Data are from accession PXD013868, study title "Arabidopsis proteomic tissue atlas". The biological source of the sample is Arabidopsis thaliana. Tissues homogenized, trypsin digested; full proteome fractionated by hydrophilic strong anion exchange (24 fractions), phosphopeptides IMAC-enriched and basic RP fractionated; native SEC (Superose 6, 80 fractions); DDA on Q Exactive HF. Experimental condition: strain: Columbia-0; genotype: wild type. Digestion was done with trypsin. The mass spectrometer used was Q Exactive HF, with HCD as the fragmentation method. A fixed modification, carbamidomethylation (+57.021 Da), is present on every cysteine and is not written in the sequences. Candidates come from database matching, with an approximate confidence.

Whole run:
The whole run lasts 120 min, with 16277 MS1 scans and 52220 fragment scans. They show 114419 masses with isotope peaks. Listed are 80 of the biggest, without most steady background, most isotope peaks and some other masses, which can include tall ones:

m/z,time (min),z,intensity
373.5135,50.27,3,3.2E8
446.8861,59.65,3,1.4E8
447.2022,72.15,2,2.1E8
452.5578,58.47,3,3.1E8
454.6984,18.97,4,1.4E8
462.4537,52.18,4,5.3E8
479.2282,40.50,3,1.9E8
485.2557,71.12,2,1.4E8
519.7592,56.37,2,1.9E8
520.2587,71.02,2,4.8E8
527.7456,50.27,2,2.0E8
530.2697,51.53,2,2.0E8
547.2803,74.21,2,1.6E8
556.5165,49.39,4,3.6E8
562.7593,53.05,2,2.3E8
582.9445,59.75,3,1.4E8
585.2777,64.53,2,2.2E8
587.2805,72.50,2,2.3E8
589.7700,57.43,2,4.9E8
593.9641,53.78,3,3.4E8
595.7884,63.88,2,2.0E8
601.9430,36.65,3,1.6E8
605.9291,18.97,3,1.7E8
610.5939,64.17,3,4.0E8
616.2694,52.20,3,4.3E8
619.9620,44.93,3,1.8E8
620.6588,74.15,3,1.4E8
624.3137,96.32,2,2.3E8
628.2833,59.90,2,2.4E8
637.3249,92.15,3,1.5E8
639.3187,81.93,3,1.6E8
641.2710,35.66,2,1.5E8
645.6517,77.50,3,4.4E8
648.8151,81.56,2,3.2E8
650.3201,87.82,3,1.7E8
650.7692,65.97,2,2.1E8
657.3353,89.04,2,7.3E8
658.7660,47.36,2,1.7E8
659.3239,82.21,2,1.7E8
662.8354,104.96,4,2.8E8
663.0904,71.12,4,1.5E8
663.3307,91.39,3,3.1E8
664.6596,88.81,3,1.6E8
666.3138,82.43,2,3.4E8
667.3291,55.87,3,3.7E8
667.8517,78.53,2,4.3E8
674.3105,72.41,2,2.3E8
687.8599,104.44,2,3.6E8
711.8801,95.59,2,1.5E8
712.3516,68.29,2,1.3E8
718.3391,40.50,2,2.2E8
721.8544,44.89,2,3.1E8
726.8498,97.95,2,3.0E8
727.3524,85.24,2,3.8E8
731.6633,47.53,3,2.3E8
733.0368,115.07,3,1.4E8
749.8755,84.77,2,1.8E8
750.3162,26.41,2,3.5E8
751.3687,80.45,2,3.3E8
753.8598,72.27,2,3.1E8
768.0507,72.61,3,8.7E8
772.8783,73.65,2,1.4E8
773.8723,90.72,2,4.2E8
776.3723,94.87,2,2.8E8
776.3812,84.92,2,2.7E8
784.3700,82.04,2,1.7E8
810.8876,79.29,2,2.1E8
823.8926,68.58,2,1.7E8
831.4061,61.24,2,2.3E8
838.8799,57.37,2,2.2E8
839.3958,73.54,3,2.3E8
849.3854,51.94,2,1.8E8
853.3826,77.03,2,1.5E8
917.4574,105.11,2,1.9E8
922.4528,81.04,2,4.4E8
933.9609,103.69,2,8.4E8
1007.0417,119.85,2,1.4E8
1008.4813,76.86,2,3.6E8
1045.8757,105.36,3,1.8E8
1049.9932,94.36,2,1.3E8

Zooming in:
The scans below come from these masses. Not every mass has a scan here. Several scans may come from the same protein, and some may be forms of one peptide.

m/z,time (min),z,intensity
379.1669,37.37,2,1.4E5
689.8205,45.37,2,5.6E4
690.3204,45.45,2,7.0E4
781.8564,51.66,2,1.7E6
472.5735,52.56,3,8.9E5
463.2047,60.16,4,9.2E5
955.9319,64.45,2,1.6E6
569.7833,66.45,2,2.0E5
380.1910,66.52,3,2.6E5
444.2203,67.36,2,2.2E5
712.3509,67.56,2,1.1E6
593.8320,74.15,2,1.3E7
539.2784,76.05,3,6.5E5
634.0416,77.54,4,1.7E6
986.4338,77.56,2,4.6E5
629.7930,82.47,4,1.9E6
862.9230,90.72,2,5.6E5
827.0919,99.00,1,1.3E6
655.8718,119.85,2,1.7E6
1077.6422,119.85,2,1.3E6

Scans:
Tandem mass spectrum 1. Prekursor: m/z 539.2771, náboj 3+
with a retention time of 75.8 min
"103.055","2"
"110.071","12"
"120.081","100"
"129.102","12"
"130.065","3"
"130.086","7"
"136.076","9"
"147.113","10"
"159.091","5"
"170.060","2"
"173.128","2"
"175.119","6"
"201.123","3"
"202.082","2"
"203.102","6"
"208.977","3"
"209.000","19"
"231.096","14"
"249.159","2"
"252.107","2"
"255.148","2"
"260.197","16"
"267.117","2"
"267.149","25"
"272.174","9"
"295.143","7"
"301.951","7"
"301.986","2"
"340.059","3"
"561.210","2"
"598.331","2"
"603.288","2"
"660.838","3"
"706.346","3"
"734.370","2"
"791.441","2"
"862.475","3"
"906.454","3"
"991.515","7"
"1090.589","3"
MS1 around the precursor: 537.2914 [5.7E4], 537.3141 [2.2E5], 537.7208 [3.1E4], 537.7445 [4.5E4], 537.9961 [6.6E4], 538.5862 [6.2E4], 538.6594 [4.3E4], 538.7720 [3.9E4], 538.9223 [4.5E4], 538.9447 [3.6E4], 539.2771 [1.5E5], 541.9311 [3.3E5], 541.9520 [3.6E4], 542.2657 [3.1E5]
Annotation: 147.113 [y1] | 260.197 [y2] | 791.441 [y6] | 862.475 [y7] | 991.515 [y8] | 1090.589 [y9] | 660.838 [y11++] | 734.370 [y12++] | 295.143 [b2] | 129.102 [y1-H2O] | 130.086 [y1-NH3] | 267.149 [a2] | 203.102 [int(TE-CO)] | 231.096 [int(TE)] | 120.081 [imm. F] | 136.076 [imm. Y]
Possible sequences:
* FFTEVEAYRPDLK picked at isotope +1: 99%
From: S-protein homolog 15 (SPH15, Q9FLY6)

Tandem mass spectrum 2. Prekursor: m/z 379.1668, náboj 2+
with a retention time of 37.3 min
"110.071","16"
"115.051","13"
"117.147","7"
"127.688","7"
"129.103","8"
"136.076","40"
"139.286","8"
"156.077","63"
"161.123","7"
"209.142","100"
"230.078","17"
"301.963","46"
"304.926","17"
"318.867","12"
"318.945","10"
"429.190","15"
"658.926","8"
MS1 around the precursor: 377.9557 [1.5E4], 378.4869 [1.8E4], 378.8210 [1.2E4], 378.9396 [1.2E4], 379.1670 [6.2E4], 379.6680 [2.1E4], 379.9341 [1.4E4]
Annotation: 156.077 [y1] | 429.190 [y3] | 115.051 [b2] | 230.078 [b3] | 110.071 [imm. H]
Possible sequences:
* GGDVSWH: 90%
From: Aminomethyltransferase, mitochondrial (GDCST, O65396)

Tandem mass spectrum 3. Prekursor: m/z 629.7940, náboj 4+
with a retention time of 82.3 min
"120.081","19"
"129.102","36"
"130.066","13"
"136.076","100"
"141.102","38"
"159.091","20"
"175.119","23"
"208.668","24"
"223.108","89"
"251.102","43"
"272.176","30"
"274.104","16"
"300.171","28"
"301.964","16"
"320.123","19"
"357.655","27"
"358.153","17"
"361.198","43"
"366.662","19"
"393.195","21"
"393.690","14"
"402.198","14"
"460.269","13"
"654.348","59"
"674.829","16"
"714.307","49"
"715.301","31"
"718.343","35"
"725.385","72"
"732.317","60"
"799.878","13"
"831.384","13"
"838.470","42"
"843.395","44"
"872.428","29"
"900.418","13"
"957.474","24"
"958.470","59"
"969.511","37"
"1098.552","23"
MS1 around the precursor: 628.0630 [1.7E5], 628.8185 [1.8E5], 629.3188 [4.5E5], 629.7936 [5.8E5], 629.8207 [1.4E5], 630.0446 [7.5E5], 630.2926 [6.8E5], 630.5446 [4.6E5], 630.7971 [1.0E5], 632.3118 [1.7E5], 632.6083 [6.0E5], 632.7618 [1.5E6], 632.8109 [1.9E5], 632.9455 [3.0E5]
Annotation: 175.119 [y1] | 361.198 [y2] | 460.269 [y3] | 654.348 [y5] | 725.385 [y6] | 838.470 [y7] | 969.511 [y8] | 1098.552 [y9] | 674.829 [y11++] | 718.343 [y12++] | 799.878 [y13++] | 843.395 [y14++] | 732.317 [b7] | 366.662 [b7++] | 831.384 [b8] | 714.307 [b7-H2O] | 357.655 [b7-H2O++] | 358.153 [b7-NH3++] | 223.108 [int(SY-CO)] | 251.102 [int(SY)] | 402.198 [int(NTVS)] | 136.076 [imm. Y] | 159.091 [imm. W]
Possible sequences:
* SKEDGNTVSYSSYEMLAGHVWR: 99%
From: Shikimate O-hydroxycinnamoyltransferase (HST, Q9FI78)

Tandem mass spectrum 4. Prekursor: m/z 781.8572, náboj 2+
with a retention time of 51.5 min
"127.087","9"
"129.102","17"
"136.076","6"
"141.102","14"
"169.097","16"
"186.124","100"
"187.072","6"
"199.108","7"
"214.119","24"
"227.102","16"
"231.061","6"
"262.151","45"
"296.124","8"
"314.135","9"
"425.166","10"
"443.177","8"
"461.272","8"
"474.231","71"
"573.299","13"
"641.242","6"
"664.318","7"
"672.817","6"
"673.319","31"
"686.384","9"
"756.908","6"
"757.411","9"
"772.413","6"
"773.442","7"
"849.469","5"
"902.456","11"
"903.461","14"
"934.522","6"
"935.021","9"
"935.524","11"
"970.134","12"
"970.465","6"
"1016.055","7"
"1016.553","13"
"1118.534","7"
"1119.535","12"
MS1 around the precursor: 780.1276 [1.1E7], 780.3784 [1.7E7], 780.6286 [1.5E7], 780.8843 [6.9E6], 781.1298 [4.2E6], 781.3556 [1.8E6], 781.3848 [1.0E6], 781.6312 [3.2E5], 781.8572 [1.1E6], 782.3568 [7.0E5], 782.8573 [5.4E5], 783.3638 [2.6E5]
Annotation: 262.151 [y2] | 474.231 [y4] | 573.299 [y5] | 686.384 [y6] | 902.456 [y8] | 1118.534 [y10] | 672.817 [y12++] | 314.135 [b3] | 443.177 [b4] | 296.124 [b3-H2O] | 425.166 [b4-H2O] | 641.242 [b6-H2O] | 673.319 [y12++ isotope] | 903.461 [y8 isotope] | 1119.535 [y10 isotope]
Possible sequences:
* ESPESESELVPDSR picked at isotope +2: 99%
From: Uncharacterized protein (At2g28120, A0A178VZ10)

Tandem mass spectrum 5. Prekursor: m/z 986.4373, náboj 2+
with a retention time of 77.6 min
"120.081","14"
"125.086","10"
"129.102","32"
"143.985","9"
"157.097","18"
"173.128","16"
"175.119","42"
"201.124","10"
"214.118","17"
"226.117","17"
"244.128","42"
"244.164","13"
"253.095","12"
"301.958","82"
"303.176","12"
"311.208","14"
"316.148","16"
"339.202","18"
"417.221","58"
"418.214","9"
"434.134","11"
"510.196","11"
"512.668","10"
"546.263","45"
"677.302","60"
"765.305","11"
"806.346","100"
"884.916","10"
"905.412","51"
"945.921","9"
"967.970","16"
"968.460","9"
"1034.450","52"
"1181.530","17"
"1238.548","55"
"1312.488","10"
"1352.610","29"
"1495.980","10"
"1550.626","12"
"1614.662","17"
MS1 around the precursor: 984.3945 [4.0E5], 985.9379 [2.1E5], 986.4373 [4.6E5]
Annotation: 175.119 [y1] | 303.176 [y2] | 417.221 [y3] | 546.263 [y4] | 677.302 [y5] | 806.346 [y6] | 905.412 [y7] | 1034.450 [y8] | 1181.530 [y9] | 1238.548 [y10] | 1352.610 [y11] | 1614.662 [y13] | 157.097 [b2] | 244.128 [b3] | 226.117 [b3-H2O] | 339.202 [b4-H2O] | 129.102 [a2] | 173.128 [int(SI-CO)] | 201.124 [int(SI)] | 316.148 [int(SID)] | 434.134 [int(DM[Oxidation]NG)] | 120.081 [imm. F]
Possible sequences:
* GVSIDM[Oxidation]NGFEVEMENQR picked at isotope +1: 99%
From: Alanine--tRNA ligase, chloroplastic/mitochondrial (EMB86, Q9FFC7)

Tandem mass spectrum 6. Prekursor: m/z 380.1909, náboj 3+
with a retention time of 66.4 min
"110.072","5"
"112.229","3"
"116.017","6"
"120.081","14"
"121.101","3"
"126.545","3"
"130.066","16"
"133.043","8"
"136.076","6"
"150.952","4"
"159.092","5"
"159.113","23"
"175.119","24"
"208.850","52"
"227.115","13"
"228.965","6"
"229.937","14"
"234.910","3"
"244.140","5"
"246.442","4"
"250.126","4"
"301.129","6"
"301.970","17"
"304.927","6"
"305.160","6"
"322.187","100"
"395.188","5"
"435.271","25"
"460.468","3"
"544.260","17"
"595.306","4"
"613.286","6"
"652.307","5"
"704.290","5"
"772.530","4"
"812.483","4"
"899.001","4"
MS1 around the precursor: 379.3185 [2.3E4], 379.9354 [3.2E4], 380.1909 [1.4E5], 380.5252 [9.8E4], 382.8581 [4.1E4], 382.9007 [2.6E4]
Annotation: 175.119 [y1] | 322.187 [y2] | 435.271 [y3] | 595.306 [y4] | 244.140 [b2] | 544.260 [b4] | 704.290 [b5] | 305.160 [y2-NH3] | 227.115 [b2-NH3] | 301.129 [int(WN)] | 120.081 [imm. F] | 133.043 [imm. C(cam)] | 159.092 [imm. W]
Possible sequences:
* SRWNCLFR: 99%
From: S-protein homolog 15 (SPH15, Q9FLY6)

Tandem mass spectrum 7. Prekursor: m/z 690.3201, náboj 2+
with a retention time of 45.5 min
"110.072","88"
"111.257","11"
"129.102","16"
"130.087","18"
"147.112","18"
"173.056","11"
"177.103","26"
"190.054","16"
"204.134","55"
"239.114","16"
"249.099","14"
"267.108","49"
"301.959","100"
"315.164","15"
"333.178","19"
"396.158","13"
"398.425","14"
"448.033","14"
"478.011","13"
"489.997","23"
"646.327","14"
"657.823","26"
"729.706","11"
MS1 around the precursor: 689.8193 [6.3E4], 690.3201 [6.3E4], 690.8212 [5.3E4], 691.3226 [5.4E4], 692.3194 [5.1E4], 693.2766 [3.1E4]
Annotation: 147.112 [y1] | 204.134 [y2] | 333.178 [y3] | 267.108 [b2] | 396.158 [b3] | 129.102 [y1-H2O] | 130.087 [y1-NH3] | 315.164 [y3-H2O] | 249.099 [b2-H2O] | 239.114 [a2] | 657.823 [prec-CH4SO++] | 110.072 [imm. H]
Possible sequences:
* HEEYGAM[Oxidation]LVEGK picked at isotope +1: 85%
* another sequence or form: 15%
From: Vacuolar protein sorting-associated protein 9A (VPS9A, Q9LT31)

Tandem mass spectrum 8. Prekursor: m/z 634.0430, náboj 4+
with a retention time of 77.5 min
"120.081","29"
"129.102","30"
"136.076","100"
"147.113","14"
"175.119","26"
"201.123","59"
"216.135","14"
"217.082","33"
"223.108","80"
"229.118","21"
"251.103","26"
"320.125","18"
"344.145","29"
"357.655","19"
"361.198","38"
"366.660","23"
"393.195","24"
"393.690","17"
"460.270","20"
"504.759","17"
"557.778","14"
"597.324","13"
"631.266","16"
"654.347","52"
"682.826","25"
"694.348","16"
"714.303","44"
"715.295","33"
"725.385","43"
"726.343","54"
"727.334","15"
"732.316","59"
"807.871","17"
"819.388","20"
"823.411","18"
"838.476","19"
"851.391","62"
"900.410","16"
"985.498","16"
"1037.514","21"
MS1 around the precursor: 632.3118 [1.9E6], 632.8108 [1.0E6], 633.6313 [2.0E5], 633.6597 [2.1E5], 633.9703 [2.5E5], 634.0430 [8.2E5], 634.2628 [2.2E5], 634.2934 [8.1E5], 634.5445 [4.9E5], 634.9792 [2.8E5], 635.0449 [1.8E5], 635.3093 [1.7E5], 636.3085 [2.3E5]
Annotation: 175.119 [y1] | 361.198 [y2] | 460.270 [y3] | 597.324 [y4] | 654.347 [y5] | 725.385 [y6] | 838.476 [y7] | 985.498 [y8] | 557.778 [y9++] | 682.826 [y11++] | 726.343 [y12++] | 807.871 [y13++] | 851.391 [y14++] | 216.135 [b2] | 631.266 [b6] | 732.316 [b7] | 366.660 [b7++] | 819.388 [y14-CH4SO++] | 714.303 [b7-H2O] | 715.295 [b7-NH3] | 357.655 [b7-H2O++] | 900.410 [b9-H2O] | 201.123 [int(TV)] | 223.108 [int(SY-CO)] | 251.103 [int(SY)] | 136.076 [imm. Y]
Possible sequences:
* SKEDGNTVSYSSYEM[Oxidation]LAGHVWR picked at isotope +1: 99%
From: Shikimate O-hydroxycinnamoyltransferase (HST, Q9FI78)

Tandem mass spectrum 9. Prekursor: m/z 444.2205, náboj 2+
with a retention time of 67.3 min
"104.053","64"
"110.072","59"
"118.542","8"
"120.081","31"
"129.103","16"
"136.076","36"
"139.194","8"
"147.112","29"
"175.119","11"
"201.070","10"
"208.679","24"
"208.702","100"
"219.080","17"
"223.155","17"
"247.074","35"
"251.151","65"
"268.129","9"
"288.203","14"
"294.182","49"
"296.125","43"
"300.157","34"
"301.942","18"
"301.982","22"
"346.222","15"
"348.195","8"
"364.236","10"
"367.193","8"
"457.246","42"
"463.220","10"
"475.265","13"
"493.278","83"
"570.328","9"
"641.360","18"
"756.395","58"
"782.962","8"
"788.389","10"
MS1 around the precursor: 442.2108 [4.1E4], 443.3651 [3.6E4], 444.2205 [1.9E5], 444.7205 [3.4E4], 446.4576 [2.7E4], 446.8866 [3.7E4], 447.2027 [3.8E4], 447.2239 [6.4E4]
Annotation: 147.112 [y1] | 294.182 [y2] | 457.246 [y3] | 570.328 [y4] | 641.360 [y5] | 756.395 [y6] | 247.074 [b2] | 129.103 [y1-H2O] | 219.080 [a2] | 300.157 [int(DAI)] | 463.220 [int(DAIY)] | 104.053 [imm. M] | 120.081 [imm. F] | 136.076 [imm. Y]
Possible sequences:
* MDAIYFK: 99%
From: S-protein homolog 15 (SPH15, Q9FLY6)

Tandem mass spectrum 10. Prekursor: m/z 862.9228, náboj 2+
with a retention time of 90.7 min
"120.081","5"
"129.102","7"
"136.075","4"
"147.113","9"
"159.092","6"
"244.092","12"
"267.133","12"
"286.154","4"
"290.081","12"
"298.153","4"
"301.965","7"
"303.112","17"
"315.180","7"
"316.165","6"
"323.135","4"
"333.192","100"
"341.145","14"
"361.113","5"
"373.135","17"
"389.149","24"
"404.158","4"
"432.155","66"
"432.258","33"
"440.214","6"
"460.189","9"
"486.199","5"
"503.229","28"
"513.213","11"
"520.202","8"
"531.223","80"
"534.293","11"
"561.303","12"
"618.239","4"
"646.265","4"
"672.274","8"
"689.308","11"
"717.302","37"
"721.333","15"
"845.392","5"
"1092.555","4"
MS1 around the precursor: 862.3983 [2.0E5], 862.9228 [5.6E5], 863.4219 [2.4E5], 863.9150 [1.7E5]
Annotation: 267.133 [y2] | 534.293 [y5] | 1092.555 [y10] | 244.092 [b2] | 373.135 [b3] | 520.202 [b4] | 120.081 [imm. F]
Possible sequences:
* DQEFIEATKEPGITF: 80%
* another sequence or form: 20%
From: Aspartic proteinase A1 (APA1, O65390), if the peptide is right

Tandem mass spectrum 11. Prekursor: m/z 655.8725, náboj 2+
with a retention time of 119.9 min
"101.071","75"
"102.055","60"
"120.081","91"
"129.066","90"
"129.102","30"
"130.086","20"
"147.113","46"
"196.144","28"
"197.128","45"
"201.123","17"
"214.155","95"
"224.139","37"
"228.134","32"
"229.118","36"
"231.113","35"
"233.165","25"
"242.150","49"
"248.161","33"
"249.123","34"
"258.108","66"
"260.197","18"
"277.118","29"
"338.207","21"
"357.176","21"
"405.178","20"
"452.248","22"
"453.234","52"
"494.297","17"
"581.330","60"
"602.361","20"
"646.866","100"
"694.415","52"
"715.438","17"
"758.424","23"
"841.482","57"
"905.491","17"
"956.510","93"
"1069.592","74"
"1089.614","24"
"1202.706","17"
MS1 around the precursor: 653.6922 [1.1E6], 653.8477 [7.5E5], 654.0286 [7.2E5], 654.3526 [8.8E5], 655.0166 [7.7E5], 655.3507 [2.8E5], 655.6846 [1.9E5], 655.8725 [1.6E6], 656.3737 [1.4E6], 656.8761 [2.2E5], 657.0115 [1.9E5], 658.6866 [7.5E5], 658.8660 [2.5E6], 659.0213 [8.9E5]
Annotation: 147.113 [y1] | 260.197 [y2] | 494.297 [y4] | 581.330 [y5] | 694.415 [y6] | 841.482 [y7] | 956.510 [y8] | 1069.592 [y9] | 242.150 [b2] | 129.102 [y1-H2O] | 130.086 [y1-NH3] | 224.139 [b2-H2O] | 338.207 [b3-NH3] | 452.248 [b4-H2O] | 453.234 [b4-NH3] | 101.071 [a1] | 214.155 [a2] | 646.866 [prec-H2O++] | 201.123 [int(LS)] | 229.118 [int(ID)] | 120.081 [imm. F]
Possible sequences:
* QLIDFLSSFIK: 99%
From: Putative cysteine-rich repeat secretory protein 24 (CRRSP24, Q9LRL4)

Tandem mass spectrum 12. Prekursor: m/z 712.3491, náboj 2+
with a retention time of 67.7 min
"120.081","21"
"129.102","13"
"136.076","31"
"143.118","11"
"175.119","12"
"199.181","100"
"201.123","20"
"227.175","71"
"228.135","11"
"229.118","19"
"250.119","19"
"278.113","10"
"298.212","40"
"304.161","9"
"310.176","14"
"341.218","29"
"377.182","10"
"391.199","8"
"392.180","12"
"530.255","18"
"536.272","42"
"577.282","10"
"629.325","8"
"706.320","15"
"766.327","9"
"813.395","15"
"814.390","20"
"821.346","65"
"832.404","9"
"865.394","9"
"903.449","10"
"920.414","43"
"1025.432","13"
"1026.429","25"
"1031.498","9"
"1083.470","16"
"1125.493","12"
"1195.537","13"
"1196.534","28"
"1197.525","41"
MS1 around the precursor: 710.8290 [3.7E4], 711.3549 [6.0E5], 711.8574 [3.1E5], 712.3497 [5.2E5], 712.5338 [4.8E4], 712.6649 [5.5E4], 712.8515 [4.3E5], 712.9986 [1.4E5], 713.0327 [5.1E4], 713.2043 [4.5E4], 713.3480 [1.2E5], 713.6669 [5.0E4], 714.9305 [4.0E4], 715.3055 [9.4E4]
Annotation: 175.119 [y1] | 304.161 [y2] | 577.282 [y4] | 706.320 [y5] | 821.346 [y6] | 920.414 [y7] | 1083.470 [y8] | 1197.525 [y9] | 227.175 [b2] | 341.218 [b3] | 199.181 [a2] | 228.135 [int(LN)] | 250.119 [int(NY-CO)] | 278.113 [int(NY)] | 377.182 [int(NYV)] | 391.199 [int(LNY)] | 136.076 [imm. Y]
Possible sequences:
* ILNYVN[Deamidated]ELCER: 99%
From: Aspartic proteinase A1 (APA1, O65390)

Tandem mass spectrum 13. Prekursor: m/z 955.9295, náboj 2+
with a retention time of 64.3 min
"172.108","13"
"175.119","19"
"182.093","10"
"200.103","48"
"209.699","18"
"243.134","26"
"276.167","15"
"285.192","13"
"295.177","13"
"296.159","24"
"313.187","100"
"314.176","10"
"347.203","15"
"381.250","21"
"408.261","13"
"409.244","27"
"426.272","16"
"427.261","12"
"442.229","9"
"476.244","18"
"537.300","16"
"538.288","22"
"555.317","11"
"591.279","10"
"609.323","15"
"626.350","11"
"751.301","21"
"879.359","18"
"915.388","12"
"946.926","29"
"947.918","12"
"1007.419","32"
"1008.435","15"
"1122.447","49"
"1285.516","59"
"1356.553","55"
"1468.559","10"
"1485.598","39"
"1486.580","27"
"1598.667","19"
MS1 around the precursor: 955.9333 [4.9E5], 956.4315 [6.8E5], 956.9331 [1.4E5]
Annotation: 175.119 [y1] | 276.167 [y2] | 347.203 [y3] | 476.244 [y4] | 591.279 [y5] | 751.301 [y6] | 879.359 [y7] | 1007.419 [y8] | 1122.447 [y9] | 1285.516 [y10] | 1356.553 [y11] | 1485.598 [y12] | 1598.667 [y13] | 200.103 [b2] | 313.187 [b3] | 426.272 [b4] | 555.317 [b5] | 626.350 [b6] | 1468.559 [y12-NH3] | 182.093 [b2-H2O] | 295.177 [b3-H2O] | 296.159 [b3-NH3] | 408.261 [b4-H2O] | 409.244 [b4-NH3] | 537.300 [b5-H2O] | 538.288 [b5-NH3] | 609.323 [b6-NH3] | 172.108 [a2] | 285.192 [a3] | 946.926 [prec-H2O++] | 243.134 [int(LE)]
Possible sequences:
* QALLEAYDQQCDEATR: 99%
From: AUGMIN subunit 5 (AUG5, Q9FMB4)

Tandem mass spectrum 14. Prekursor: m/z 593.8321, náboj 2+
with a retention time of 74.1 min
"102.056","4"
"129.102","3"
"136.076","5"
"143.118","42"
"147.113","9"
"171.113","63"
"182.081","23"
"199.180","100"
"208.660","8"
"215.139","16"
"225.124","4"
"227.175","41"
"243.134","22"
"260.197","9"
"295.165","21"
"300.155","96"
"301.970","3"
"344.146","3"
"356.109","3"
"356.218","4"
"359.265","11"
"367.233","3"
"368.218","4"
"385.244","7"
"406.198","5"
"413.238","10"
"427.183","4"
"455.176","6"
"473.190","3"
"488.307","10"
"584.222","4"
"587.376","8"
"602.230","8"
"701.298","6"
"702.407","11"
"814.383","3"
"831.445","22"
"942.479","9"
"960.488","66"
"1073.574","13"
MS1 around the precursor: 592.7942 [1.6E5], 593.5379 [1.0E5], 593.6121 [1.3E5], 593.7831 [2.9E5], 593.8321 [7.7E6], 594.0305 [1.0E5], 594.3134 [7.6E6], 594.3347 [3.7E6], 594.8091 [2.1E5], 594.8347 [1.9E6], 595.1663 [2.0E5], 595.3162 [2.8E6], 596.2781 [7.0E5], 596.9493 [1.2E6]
Annotation: 147.113 [y1] | 260.197 [y2] | 359.265 [y3] | 488.307 [y4] | 587.376 [y5] | 702.407 [y6] | 831.445 [y7] | 960.488 [y8] | 1073.574 [y9] | 227.175 [b2] | 356.218 [b3] | 129.102 [y1-H2O] | 942.479 [y8-H2O] | 199.180 [a2] | 215.139 [int(LE-CO)] | 225.124 [int(LE-H2O)] | 243.134 [int(LE)] | 344.146 [int(EDV)] | 473.190 [int(EEDV)] | 102.056 [imm. E]
Possible sequences:
* LLEEDVEVLK: 99%
From: Protein unc-13 homolog (PATROL1, Q8RX56)

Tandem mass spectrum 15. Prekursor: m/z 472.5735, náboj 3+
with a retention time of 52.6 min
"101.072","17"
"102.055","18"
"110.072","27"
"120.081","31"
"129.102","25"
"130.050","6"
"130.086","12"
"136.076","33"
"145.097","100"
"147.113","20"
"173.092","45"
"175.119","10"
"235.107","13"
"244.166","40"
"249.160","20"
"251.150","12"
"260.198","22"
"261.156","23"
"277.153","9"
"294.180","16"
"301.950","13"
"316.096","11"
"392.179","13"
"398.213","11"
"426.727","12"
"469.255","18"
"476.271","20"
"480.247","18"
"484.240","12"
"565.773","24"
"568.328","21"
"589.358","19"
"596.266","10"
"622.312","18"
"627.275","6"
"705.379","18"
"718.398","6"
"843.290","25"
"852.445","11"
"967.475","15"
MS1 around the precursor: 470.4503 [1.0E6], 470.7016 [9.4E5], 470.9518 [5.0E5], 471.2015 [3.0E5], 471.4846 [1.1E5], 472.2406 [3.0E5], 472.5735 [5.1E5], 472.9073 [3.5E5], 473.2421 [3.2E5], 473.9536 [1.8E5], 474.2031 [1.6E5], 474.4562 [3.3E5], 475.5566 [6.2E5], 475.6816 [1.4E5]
Annotation: 147.113 [y1] | 261.156 [y3] | 398.213 [y4] | 469.255 [y5] | 705.379 [y7] | 852.445 [y8] | 426.727 [y8++] | 967.475 [y9] | 484.240 [y9++] | 565.773 [y10++] | 622.312 [y11++] | 173.092 [b2] | 129.102 [y1-H2O] | 130.086 [y1-NH3] | 145.097 [a2] | 249.160 [int(LY-CO)] | 277.153 [int(LY)] | 392.179 [int(LYD)] | 110.072 [imm. H] | 120.081 [imm. F] | 136.076 [imm. Y]
Possible sequences:
* TALYDFHVAHGGK: 99%
From: Aminomethyltransferase, mitochondrial (GDCST, O65396)

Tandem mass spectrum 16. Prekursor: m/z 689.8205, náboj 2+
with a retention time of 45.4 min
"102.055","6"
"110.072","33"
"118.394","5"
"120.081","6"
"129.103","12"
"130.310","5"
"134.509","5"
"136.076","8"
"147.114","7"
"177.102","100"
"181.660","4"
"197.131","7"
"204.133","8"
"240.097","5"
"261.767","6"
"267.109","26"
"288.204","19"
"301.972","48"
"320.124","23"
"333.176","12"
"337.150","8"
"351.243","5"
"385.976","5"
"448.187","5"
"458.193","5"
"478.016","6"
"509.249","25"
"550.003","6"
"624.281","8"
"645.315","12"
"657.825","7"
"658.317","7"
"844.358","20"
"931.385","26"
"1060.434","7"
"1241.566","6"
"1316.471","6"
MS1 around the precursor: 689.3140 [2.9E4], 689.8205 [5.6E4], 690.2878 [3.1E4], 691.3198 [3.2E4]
Annotation: 147.114 [y1] | 204.133 [y2] | 333.176 [y3] | 1241.566 [y11] | 267.109 [b2] | 129.103 [y1-H2O] | 102.055 [imm. E] | 110.072 [imm. H] | 136.076 [imm. Y]
Possible sequences:
* HEEYGAM[Oxidation]LVEGK: 90%
From: Vacuolar protein sorting-associated protein 9A (VPS9A, Q9LT31)

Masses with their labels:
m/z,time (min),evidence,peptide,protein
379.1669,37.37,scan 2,GGDVSWH,GDCST
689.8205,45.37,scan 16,HEEYGAM[Oxidation]LVEGK,VPS9A
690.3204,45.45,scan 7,HEEYGAM[Oxidation]LVEGK picked at isotope +1,VPS9A
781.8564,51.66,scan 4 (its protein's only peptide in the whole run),ESPESESELVPDSR picked at isotope +2,Uncharacterized protein (A0A178VZ10) (rests on one peptide)
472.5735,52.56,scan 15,TALYDFHVAHGGK,GDCST
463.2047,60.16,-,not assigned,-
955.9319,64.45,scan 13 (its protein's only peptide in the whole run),QALLEAYDQQCDEATR,AUG5 (rests on one peptide)
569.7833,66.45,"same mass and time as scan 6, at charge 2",SRWNCLFR,SPH15
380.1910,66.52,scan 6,SRWNCLFR,SPH15
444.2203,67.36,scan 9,MDAIYFK,SPH15
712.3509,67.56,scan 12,ILNYVN[Deamidated]ELCER,APA1
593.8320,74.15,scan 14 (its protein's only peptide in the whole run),LLEEDVEVLK,PATROL1 (rests on one peptide)
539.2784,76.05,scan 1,FFTEVEAYRPDLK picked at isotope +1,SPH15
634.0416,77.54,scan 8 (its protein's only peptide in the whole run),SKEDGNTVSYSSYEM[Oxidation]LAGHVWR picked at isotope +1,HST (rests on one peptide)
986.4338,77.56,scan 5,GVSIDM[Oxidation]NGFEVEMENQR picked at isotope +1,EMB86
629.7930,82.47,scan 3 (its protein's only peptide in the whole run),SKEDGNTVSYSSYEMLAGHVWR,HST (rests on one peptide)
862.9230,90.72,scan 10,DQEFIEATKEPGITF (uncertain),"APA1, if the peptide is right"
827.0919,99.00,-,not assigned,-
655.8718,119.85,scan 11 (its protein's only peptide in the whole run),QLIDFLSSFIK,CRRSP24 (rests on one peptide)
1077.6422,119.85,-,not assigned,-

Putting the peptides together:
- Scans 1, 6 and 9: 3 peptides of S-protein homolog 15 (SPH15, Q9FLY6). These scans cover residues 72-79, 86-98 and 112-118 of its 132 residues.
- Scans 2 and 15: 2 peptides of Aminomethyltransferase, mitochondrial (GDCST, O65396). These scans cover residues 39-51 and 170-176 of its 408 residues.